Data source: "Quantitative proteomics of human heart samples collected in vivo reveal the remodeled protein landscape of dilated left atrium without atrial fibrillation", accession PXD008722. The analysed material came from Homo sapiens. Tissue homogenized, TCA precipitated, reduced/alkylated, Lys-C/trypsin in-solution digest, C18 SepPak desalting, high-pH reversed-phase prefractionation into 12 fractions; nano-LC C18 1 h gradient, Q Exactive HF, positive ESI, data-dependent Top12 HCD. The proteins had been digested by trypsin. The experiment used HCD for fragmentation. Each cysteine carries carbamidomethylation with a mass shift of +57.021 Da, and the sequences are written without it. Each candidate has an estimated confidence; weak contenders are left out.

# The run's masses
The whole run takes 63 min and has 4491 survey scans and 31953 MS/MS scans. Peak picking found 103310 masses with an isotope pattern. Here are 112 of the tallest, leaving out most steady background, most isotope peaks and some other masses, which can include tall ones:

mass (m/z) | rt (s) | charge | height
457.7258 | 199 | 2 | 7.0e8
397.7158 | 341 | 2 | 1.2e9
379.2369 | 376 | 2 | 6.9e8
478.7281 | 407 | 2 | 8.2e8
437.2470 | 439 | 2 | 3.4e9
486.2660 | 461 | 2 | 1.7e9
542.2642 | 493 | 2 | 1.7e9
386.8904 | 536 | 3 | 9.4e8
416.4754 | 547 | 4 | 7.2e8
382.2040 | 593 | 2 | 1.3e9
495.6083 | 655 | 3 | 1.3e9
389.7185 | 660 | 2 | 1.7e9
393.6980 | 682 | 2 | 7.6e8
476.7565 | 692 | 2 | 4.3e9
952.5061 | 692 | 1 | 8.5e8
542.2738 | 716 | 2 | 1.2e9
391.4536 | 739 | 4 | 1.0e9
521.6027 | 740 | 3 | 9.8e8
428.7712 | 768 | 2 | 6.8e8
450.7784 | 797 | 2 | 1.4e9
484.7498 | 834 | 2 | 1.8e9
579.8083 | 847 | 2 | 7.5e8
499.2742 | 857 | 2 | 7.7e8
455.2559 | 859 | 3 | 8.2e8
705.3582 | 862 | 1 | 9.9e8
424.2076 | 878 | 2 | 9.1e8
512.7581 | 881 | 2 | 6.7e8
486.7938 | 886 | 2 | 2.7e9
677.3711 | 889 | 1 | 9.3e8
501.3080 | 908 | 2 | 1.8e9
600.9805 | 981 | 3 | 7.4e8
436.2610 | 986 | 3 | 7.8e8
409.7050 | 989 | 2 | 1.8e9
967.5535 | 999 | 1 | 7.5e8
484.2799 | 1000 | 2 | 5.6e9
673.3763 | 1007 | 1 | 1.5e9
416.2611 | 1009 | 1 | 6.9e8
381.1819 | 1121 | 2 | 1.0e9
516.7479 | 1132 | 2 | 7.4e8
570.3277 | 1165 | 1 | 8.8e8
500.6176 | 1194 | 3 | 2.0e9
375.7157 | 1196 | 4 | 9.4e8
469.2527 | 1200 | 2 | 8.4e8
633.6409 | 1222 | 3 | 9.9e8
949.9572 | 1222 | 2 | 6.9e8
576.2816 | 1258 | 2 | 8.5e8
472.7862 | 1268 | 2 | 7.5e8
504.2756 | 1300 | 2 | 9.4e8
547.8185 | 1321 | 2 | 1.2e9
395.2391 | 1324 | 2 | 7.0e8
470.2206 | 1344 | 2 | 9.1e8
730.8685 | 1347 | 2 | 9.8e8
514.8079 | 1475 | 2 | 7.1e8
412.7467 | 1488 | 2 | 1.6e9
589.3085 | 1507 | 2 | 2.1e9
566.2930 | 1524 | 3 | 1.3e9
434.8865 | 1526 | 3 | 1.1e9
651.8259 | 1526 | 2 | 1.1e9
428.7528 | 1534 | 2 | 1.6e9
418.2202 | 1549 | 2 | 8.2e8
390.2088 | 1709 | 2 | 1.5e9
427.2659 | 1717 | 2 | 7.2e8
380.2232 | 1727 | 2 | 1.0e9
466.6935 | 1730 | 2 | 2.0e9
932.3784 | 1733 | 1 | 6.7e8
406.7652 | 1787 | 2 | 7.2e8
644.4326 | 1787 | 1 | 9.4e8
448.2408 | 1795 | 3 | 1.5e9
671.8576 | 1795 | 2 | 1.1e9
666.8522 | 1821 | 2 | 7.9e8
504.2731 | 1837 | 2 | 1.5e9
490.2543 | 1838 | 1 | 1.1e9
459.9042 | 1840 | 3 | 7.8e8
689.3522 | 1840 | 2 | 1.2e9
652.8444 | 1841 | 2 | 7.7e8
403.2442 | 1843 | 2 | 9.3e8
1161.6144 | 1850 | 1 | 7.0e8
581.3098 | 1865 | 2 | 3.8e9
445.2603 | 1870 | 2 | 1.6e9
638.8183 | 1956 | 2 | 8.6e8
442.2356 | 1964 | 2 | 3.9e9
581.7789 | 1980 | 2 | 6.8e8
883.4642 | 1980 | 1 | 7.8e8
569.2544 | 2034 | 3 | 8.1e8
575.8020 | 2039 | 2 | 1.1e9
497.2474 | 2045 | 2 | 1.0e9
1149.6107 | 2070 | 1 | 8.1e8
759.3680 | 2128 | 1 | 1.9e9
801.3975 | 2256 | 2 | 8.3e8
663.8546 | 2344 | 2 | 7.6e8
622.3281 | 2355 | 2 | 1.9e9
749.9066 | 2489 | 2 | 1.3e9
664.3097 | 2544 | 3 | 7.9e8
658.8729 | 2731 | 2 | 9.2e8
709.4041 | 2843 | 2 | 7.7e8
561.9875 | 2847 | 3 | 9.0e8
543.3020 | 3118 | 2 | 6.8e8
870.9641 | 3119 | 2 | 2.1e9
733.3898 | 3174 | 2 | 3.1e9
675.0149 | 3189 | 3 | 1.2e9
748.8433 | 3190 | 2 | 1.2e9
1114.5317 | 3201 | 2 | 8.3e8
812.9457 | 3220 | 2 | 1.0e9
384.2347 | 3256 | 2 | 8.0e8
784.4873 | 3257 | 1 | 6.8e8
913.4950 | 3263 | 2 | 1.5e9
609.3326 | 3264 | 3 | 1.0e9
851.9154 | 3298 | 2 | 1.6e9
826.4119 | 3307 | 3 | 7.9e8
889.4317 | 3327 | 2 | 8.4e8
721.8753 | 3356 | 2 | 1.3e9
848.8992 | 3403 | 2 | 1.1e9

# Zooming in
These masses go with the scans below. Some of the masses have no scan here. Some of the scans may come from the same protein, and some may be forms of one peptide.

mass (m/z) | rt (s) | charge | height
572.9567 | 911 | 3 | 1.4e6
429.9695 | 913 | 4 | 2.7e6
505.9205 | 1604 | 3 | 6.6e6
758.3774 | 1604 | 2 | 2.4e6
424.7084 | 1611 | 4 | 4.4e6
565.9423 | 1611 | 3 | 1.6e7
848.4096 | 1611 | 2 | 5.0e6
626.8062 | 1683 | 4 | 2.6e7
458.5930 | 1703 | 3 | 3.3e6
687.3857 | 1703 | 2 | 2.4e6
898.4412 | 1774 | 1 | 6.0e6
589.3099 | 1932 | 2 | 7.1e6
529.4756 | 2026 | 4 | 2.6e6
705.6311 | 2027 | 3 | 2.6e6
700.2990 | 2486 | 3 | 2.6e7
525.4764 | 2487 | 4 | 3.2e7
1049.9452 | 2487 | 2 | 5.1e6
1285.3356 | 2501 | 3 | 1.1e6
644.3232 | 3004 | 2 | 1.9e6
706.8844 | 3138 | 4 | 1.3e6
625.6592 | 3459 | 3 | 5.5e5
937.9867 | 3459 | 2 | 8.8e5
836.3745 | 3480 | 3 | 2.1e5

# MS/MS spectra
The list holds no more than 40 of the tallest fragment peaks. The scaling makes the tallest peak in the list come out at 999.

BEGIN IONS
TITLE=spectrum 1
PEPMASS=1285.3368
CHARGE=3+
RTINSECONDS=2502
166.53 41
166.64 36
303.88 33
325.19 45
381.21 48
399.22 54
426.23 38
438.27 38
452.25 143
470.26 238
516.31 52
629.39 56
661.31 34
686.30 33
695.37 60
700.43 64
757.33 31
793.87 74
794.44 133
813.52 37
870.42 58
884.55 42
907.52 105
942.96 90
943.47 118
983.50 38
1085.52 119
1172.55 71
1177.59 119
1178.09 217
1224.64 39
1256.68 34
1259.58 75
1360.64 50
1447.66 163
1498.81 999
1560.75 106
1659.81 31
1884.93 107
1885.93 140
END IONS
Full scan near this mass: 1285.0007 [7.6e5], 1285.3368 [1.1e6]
What each peak is: internal LGLD at 399.22, y17 2+ at 942.96, y17 2+ M+1 at 943.47, y22 2+ at 1177.59, y22 2+ M+1 at 1178.09, b24-NH3 2+ at 1224.64, b14 at 1498.81, y17 at 1884.93, y17 M+1 at 1885.93
Best hit: ELEKSVEDAGITIIGELGLDPGLDHMLAMETIDKAK via the M+2 peak (unlikely)
From: Alpha-aminoadipic semialdehyde synthase, mitochondrial (AASS, Q9UDR5), if the peptide is right

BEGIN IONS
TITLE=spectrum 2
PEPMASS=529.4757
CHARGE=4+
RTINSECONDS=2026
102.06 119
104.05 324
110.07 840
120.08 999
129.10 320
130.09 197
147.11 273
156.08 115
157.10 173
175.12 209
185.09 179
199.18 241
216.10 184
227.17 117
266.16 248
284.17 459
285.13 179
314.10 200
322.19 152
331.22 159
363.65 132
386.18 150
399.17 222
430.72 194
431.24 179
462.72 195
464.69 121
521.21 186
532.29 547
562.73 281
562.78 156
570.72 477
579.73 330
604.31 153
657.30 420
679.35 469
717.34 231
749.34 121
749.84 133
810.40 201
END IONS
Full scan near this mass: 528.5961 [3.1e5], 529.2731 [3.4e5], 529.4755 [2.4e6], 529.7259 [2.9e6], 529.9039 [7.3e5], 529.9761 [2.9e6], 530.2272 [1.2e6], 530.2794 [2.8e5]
What each peak is: imm(E) at 102.06, imm(M) at 104.05, imm(H) at 110.07, imm(F) at 120.08, y1-H2O at 129.10, y1-NH3 at 130.09, y1 at 147.11, a2 at 157.10, b2 at 185.09, internal SQ at 216.10, y2-H2O at 266.16, y2 at 284.17, internal FH at 285.13, b6 2+ at 363.65, internal TFH at 386.18, b7 2+ at 399.17, y3 at 431.24, b8 2+ at 464.69, y4 at 532.29, b10-H2O 2+ at 570.72, b10 2+ at 579.73, y5 at 679.35, y6 at 810.40
Best hit: PSQM[Oxidation]EHAMETM[Oxidation]MFTFHK (probable)
From: Protein S100-A10 (S100A10, P60903)

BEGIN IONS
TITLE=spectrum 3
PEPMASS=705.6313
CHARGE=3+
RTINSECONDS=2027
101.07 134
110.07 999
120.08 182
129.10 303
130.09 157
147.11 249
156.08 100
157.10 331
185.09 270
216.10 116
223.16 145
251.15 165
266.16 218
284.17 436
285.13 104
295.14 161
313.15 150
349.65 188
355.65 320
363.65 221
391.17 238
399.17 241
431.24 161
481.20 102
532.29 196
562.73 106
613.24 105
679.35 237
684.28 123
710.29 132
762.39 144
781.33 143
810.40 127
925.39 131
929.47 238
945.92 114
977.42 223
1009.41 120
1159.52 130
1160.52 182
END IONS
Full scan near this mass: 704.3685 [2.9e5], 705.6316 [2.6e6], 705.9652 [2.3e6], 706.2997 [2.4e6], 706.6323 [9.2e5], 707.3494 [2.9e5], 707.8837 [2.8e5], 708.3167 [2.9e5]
Same neutral mass as scan 2, at another charge and at about the same time. A modification may sit on another residue here, which would move the fragments between the two sites. Shared peaks include that scan's b2, y1, y2, y3, y4, y5 and y6.
What each peak is: imm(Q) at 101.07, imm(H) at 110.07, imm(F) at 120.08, y1-H2O at 129.10, y1-NH3 at 130.09, y1 at 147.11, a2 at 157.10, b2 at 185.09, internal SQ at 216.10, y2-H2O at 266.16, y2 at 284.17, internal FH at 285.13, b3-H2O at 295.14, b3 at 313.15, b6 2+ at 355.65, b7 2+ at 391.17, y3 at 431.24, y4 at 532.29, y5 at 679.35, b6 at 710.29, b7 at 781.33, y6 at 810.40, y16-CH4SO 2+ at 977.42, y16 2+ at 1009.41
Best hit: PSQMEHAM[Oxidation]ETM[Oxidation]MFTFHK (probable)
From: Protein S100-A10 (S100A10, P60903)

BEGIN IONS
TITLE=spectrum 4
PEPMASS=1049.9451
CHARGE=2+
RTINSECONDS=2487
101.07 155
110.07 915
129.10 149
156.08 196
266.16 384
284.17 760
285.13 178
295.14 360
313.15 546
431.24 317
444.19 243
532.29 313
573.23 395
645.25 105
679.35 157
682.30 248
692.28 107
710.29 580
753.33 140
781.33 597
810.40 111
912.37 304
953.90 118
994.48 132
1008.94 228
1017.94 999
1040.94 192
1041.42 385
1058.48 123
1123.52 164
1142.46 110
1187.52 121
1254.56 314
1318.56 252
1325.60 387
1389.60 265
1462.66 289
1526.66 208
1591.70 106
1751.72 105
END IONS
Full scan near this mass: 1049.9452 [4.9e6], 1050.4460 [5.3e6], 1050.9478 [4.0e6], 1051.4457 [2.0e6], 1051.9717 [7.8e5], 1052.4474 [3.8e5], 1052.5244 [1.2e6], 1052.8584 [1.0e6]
Compared with scan 3, the neutral mass is about 16.00 Da lighter. Recurring here: that scan's b3, b6, b7, y2, y3, y4, y5 and y6.
What each peak is: imm(Q) at 101.07, imm(H) at 110.07, y1-H2O at 129.10, y2-H2O at 266.16, y2 at 284.17, internal FH at 285.13, b3-H2O at 295.14, b3 at 313.15, y3 at 431.24, b4 at 444.19, y4 at 532.29, b5 at 573.23, b11 2+ at 645.25, y5 at 679.35, a6 at 682.30, b6-H2O at 692.28, b6 at 710.29, a7 at 753.33, b7 at 781.33, y6 at 810.40, b8 at 912.37, y8-CH4SO at 994.48, precursor-CH4SO 2+ at 1017.94, precursor-H2O 2+ at 1040.94, b9 at 1041.42, y8 at 1058.48, y9-CH4SO at 1123.52, b10 at 1142.46, y9 at 1187.52, y10-CH4SO at 1254.56, y10 at 1318.56, y11-CH4SO at 1325.60, y11 at 1389.60, y12-CH4SO at 1462.66, y12 at 1526.66, y13-CH4SO at 1591.70, b15-CH4SO at 1751.72
Best hit: PSQMEHAMETM[Oxidation]MFTFHK (confident)
From: Protein S100-A10 (S100A10, P60903)

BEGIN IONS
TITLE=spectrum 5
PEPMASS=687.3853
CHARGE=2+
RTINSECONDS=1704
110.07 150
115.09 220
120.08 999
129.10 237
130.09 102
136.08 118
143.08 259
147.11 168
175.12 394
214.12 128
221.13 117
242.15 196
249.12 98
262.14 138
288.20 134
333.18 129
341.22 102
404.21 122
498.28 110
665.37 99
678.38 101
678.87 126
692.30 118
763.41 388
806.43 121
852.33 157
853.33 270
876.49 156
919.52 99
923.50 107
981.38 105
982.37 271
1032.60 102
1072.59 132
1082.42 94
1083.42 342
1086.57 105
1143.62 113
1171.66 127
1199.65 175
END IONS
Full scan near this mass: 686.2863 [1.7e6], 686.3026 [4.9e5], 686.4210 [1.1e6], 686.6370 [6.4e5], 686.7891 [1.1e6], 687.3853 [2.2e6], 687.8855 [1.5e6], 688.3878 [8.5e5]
What each peak is: a2 at 115.09, imm(Y) at 136.08, b2 at 143.08, y1 at 175.12, b3 at 214.12, y2 at 288.20, b6 at 498.28, precursor-H2O 2+ at 678.38, precursor-NH3 2+ at 678.87, y6 at 763.41, y7 at 876.49, b10 at 923.50, y8 at 1032.60, y9-NH3 at 1072.59, b11 at 1086.57, y10-NH3 at 1143.62, a12 at 1171.66, b12 at 1199.65
Best hit: AAAAGRIPTNYLR (confident)
From: Polyribonucleotide nucleotidyltransferase 1, mitochondrial (PNPT1, Q8TCS8)

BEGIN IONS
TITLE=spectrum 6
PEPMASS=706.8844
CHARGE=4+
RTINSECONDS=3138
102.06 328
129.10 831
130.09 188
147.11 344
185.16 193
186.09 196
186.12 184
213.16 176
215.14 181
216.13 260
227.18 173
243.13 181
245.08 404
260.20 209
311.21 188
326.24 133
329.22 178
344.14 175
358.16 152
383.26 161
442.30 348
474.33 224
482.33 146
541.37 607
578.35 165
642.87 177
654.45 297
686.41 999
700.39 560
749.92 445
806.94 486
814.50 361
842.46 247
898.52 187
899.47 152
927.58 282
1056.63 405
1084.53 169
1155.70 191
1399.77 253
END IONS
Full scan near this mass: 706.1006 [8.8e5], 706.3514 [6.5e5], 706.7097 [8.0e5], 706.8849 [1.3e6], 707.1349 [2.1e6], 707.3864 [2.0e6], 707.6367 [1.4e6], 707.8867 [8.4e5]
What each peak is: imm(E) at 102.06, y1-H2O at 129.10, y1-NH3 at 130.09, y1 at 147.11, internal LV-CO at 185.16, internal NA at 186.09, internal LV at 213.16, internal TL at 215.14, b2 at 216.13, internal LL at 227.18, internal LE at 243.13, internal ED at 245.08, y2 at 260.20, b3-H2O at 311.21, internal LLV at 326.24, b3 at 329.22, internal VDE at 344.14, internal LED at 358.16, b4 at 442.30, y4 at 474.33, b5 at 541.37, y10 2+ at 578.35, y11 2+ at 642.87, b6 at 654.45, y6 at 686.41, y12 2+ at 700.39, y13 2+ at 749.92, y14 2+ at 806.94, y7 at 814.50, y15 2+ at 842.46, b8 at 898.52, y16 2+ at 899.47, y8 at 927.58, y9 at 1056.63, y10 at 1155.70, y12 at 1399.77
Best hit: SKLLVLEDENANVDEVELKPDTLIK (confident)
From: Cullin-1 (CUL1, Q13616)

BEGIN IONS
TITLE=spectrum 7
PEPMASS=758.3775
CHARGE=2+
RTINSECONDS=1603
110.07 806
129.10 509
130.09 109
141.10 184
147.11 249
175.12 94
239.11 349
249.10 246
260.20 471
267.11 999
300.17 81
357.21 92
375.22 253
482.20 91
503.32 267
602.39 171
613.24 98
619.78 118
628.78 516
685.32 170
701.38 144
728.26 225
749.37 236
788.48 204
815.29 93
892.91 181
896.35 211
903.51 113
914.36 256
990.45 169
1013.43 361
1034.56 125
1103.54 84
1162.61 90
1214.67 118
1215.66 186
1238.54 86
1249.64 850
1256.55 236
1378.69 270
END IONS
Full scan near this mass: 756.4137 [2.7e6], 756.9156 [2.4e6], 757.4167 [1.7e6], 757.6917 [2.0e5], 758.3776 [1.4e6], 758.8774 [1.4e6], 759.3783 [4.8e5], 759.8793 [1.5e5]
What each peak is: imm(H) at 110.07, y1-H2O at 129.10, y1-NH3 at 130.09, y1 at 147.11, a2 at 239.11, b2-H2O at 249.10, y2 at 260.20, b2 at 267.11, y3-H2O at 357.21, y3 at 375.22, b4 at 482.20, y4 at 503.32, y5 at 602.39, b5 at 613.24, b11-H2O 2+ at 619.78, b11 2+ at 628.78, b12 2+ at 685.32, b6 at 728.26, precursor-H2O 2+ at 749.37, y7 at 788.48, b7 at 815.29, b8-H2O at 896.35, y8 at 903.51, b8 at 914.36, b9 at 1013.43, y9 at 1034.56, y10 at 1162.61, b11-H2O at 1238.54, y11 at 1249.64, b11 at 1256.55, y12 at 1378.69
Best hit: HESQMDSVVKDLK (confident)
From: Receptor expression-enhancing protein 5 (REEP5, Q00765)

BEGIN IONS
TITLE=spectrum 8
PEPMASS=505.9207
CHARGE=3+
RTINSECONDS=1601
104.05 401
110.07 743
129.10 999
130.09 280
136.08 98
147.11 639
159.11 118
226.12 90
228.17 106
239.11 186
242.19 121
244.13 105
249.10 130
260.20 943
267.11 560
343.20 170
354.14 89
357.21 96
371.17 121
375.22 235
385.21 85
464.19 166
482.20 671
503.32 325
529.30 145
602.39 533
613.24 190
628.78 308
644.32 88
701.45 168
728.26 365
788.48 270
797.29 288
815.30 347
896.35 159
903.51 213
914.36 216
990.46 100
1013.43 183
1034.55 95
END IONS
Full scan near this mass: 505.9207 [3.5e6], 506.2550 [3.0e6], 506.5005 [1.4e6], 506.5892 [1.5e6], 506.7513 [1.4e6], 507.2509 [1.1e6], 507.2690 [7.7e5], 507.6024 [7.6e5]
Same neutral mass as scan 7, in a different charge state and at about the same time. The peaks in common include scan 7's y1, y2, y3, y4, y5, y7, y8 and y9.
What each peak is: imm(M) at 104.05, imm(H) at 110.07, y1-H2O at 129.10, y1-NH3 at 130.09, y1 at 147.11, internal VK at 228.17, a2 at 239.11, y2-H2O at 242.19, internal KD at 244.13, b2-H2O at 249.10, y2 at 260.20, b2 at 267.11, internal VKD at 343.20, b3 at 354.14, y3-H2O at 357.21, y3 at 375.22, b4-H2O at 464.19, b4 at 482.20, y4 at 503.32, y5 at 602.39, b5 at 613.24, b11 2+ at 628.78, y6 at 701.45, b6 at 728.26, y7 at 788.48, b7-H2O at 797.29, b7 at 815.30, b8-H2O at 896.35, y8 at 903.51, b8 at 914.36, b9 at 1013.43, y9 at 1034.55
Best hit: HESQMDSVVKDLK (confident)
From: Receptor expression-enhancing protein 5 (REEP5, Q00765)

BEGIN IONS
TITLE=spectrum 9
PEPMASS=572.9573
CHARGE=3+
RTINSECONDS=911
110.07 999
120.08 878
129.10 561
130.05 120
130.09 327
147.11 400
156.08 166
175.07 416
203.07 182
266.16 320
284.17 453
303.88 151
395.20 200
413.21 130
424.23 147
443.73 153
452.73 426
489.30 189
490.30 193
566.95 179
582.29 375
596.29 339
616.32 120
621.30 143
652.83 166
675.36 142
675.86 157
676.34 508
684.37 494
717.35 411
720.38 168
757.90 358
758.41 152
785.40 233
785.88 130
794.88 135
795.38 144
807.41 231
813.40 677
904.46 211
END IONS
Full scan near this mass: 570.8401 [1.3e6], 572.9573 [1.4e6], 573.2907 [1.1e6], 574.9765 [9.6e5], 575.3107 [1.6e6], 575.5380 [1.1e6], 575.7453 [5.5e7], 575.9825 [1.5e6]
What each peak is: imm(H) at 110.07, imm(F) at 120.08, y1-H2O at 129.10, y1-NH3 at 130.09, y1 at 147.11, a2 at 175.07, b2 at 203.07, y2-H2O at 266.16, y2 at 284.17, y3-H2O at 395.20, y3 at 413.21, y8-H2O 2+ at 443.73, y8 2+ at 452.73, precursor-H2O 3+ at 566.95, b11 2+ at 596.29, internal PSGHLE at 621.30, b12 2+ at 652.83, y12-H2O 2+ at 675.36, y12-H2O 2+ M+1 at 675.86, b6 at 676.34, y12 2+ at 684.37, b13 2+ at 717.35, y6 at 720.38, y13 2+ at 757.90, a7 at 785.40, b14 2+ at 785.88, b7-H2O at 795.38, y7 at 807.41, b7 at 813.40, y8 at 904.46
Best hit: DSFGIRHPSGHLEHK (confident)
From: Alpha-aminoadipic semialdehyde synthase, mitochondrial (AASS, Q9UDR5)

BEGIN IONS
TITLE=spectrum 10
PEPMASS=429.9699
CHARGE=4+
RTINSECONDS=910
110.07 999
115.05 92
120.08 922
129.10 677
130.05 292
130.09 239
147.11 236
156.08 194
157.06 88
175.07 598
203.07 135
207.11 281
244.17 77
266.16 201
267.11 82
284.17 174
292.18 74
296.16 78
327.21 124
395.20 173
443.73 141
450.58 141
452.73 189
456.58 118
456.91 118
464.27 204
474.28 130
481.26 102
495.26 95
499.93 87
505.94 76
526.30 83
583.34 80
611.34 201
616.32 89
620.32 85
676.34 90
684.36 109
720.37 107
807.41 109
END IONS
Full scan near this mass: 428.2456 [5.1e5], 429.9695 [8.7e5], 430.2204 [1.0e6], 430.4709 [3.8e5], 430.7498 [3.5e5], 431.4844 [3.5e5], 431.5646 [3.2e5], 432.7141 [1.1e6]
Same neutral mass as scan 9, in a different charge state and at about the same time. Shared peaks include scan 9's b2, b6, y1, y2, y6, y7, y8 2+ and y12 2+.
What each peak is: imm(H) at 110.07, imm(F) at 120.08, y1-H2O at 129.10, y1-NH3 at 130.09, y1 at 147.11, a2 at 175.07, b2 at 203.07, y3 2+ at 207.11, y2-H2O at 266.16, internal EH at 267.11, y2 at 284.17, internal GIR at 327.21, y3-H2O at 395.20, y8-H2O 2+ at 443.73, y8 2+ at 452.73, y12 3+ at 456.58, y12 3+ M+1 at 456.91, internal GIRH at 464.27, internal FGIR at 474.28, y4 at 526.30, b6 at 676.34, y12 2+ at 684.36, y6 at 720.37, y7 at 807.41
Best hit: DSFGIRHPSGHLEHK (confident)
From: Alpha-aminoadipic semialdehyde synthase, mitochondrial (AASS, Q9UDR5)

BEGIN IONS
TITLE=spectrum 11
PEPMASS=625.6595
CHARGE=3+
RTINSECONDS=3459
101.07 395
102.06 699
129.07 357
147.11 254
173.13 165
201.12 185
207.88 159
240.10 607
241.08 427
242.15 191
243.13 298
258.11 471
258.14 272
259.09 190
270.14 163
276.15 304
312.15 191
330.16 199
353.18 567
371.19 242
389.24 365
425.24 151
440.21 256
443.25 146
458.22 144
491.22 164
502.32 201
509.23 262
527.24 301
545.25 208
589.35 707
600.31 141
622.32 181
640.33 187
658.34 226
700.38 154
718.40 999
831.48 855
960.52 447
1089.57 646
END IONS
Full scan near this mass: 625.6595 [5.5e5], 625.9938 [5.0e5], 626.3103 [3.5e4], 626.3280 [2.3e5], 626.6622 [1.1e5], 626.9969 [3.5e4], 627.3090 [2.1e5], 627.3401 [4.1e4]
What each peak is: imm(Q) at 101.07, a1 at 102.06, y1 at 147.11, internal LS-CO at 173.13, internal LS at 201.12, b2-H2O at 240.10, b2-NH3 at 241.08, internal QL at 242.15, internal EL at 243.13, b2 at 258.11, y2-H2O at 258.14, internal EE at 259.09, y2 at 276.15, internal LES-H2O at 312.15, internal LES at 330.16, b3-H2O at 353.18, b3 at 371.19, y3 at 389.24, b4-H2O at 440.21, internal LESL at 443.25, b4 at 458.22, y4 at 502.32, b5-H2O at 527.24, b5 at 545.25, y5 at 589.35, y10-H2O 2+ at 600.31, b6-H2O at 640.33, b6 at 658.34, y6-H2O at 700.38, y6 at 718.40, y7 at 831.48, y8 at 960.52, y9 at 1089.57
Best hit: EQLSSLQEELESLLEK (confident)
From: Transcription initiation factor TFIID subunit 7 (TAF7, Q15545)

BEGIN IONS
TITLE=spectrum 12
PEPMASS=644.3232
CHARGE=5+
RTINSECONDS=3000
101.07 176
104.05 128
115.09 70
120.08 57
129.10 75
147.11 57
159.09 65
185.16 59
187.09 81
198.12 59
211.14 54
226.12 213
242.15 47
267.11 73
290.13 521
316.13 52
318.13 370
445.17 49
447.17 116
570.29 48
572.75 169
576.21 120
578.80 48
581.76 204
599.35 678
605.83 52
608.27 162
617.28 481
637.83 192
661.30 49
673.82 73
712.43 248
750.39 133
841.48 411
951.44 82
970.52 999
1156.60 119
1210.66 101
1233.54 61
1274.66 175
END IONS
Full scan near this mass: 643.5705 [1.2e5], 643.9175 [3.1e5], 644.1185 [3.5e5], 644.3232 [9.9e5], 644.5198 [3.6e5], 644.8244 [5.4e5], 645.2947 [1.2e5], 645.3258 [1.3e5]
What each peak is: imm(Q) at 101.07, imm(M) at 104.05, imm(F) at 120.08, y1-H2O at 129.10, y1 at 147.11, b2 at 267.11, b11-H2O 2+ at 572.75, b11 2+ at 581.76, y10-CH4SO 2+ at 605.83, b12-H2O 2+ at 608.27, b12 2+ at 617.28, y10 2+ at 637.83, b13 2+ at 673.82, y12 2+ at 750.39, y7 at 951.44, y10-CH4SO at 1210.66, b12 at 1233.54, y10 at 1274.66
Best hit: EHSSLGHADLDALQQNPQPLIFHM[Oxidation]EMLK via the M+2 peak (possible) or EHSSLGHADLDALQQNPQPLIFHMEM[Oxidation]LK via the M+2 peak (unlikely)
Localization is not certain.
From: AH receptor-interacting protein (AIP, O00170)

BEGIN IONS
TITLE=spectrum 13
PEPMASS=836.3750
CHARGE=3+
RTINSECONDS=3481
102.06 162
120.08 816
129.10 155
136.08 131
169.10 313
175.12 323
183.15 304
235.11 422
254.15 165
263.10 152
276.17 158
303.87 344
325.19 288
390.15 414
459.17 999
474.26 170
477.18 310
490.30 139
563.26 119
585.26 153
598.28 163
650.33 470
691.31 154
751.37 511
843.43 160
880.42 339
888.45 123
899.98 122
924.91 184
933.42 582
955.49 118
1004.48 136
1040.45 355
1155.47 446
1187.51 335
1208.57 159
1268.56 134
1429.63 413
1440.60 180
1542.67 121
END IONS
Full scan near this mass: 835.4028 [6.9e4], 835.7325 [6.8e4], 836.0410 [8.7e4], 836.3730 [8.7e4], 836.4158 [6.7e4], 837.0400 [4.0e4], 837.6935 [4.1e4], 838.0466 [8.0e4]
What each peak is: -
Best hit: not identified

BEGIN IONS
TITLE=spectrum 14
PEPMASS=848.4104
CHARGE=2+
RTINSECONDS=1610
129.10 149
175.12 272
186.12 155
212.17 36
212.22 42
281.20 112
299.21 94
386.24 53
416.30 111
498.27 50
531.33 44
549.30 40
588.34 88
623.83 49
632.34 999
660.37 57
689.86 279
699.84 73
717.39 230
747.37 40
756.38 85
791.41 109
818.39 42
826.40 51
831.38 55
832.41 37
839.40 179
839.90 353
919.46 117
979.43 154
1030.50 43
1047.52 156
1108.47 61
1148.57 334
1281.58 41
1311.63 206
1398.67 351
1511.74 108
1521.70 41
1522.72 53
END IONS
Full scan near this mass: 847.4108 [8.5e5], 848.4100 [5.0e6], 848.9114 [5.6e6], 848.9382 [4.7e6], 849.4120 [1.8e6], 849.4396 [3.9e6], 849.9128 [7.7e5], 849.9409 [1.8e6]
What each peak is: y1 at 175.12, y5 at 588.34, y10-NH3 2+ at 623.83, y10 2+ at 632.34, y11 2+ at 689.86, y6 at 717.39, y12 2+ at 747.37, y7 at 832.41, precursor-H2O 2+ at 839.40, precursor-NH3 2+ at 839.90, b8 at 979.43, b9 at 1108.47, b13 at 1521.70
Best hit: AMDDKRFDEATQLR (confident)
From: ATP-dependent 6-phosphofructokinase, liver type (PFKL, P17858)
Likely co-fragmented peptide: GKLSYTQQMEDLKR/2 at m/z 848.94, with b2 at 186.12, b3 at 299.21, b4 at 386.24, y3 at 416.30, y4 at 531.33, b5 at 549.30, y5 at 660.37, y6 at 791.41, y7 at 919.46, y8 at 1047.52, y9 at 1148.57, b11 at 1281.58, y10 at 1311.63, y11 at 1398.67, y12 at 1511.74

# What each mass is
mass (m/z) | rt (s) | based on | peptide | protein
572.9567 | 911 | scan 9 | DSFGIRHPSGHLEHK | AASS
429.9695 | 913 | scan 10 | DSFGIRHPSGHLEHK | AASS
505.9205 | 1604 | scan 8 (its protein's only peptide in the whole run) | HESQMDSVVKDLK | REEP5 (rests on one peptide)
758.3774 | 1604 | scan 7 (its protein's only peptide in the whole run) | HESQMDSVVKDLK | REEP5 (rests on one peptide)
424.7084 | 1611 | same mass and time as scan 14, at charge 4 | AMDDKRFDEATQLR | PFKL
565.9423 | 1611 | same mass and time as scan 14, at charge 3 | AMDDKRFDEATQLR | PFKL
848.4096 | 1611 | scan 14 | AMDDKRFDEATQLR | PFKL
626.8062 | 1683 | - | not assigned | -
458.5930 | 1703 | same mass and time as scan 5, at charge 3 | AAAAGRIPTNYLR | PNPT1
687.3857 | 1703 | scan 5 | AAAAGRIPTNYLR | PNPT1
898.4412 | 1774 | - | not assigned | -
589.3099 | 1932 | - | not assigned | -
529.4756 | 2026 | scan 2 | PSQM[Oxidation]EHAMETM[Oxidation]MFTFHK | S100A10
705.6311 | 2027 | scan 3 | PSQMEHAM[Oxidation]ETM[Oxidation]MFTFHK | S100A10
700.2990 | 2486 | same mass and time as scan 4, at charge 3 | PSQMEHAMETM[Oxidation]MFTFHK | S100A10
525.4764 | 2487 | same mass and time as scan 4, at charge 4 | PSQMEHAMETM[Oxidation]MFTFHK | S100A10
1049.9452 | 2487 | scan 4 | PSQMEHAMETM[Oxidation]MFTFHK | S100A10
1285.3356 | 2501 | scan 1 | ELEKSVEDAGITIIGELGLDPGLDHMLAMETIDKAK via the M+2 peak (only a guess) | AASS, if the peptide is right
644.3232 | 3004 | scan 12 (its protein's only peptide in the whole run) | EHSSLGHADLDALQQNPQPLIFHM[Oxidation]EMLK via the M+2 peak (site uncertain) | AIP (rests on one peptide)
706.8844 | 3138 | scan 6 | SKLLVLEDENANVDEVELKPDTLIK | CUL1
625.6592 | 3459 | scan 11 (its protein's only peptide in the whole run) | EQLSSLQEELESLLEK | TAF7 (rests on one peptide)
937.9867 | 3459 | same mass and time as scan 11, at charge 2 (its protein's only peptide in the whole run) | EQLSSLQEELESLLEK | TAF7 (rests on one peptide)
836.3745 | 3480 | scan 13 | not assigned | -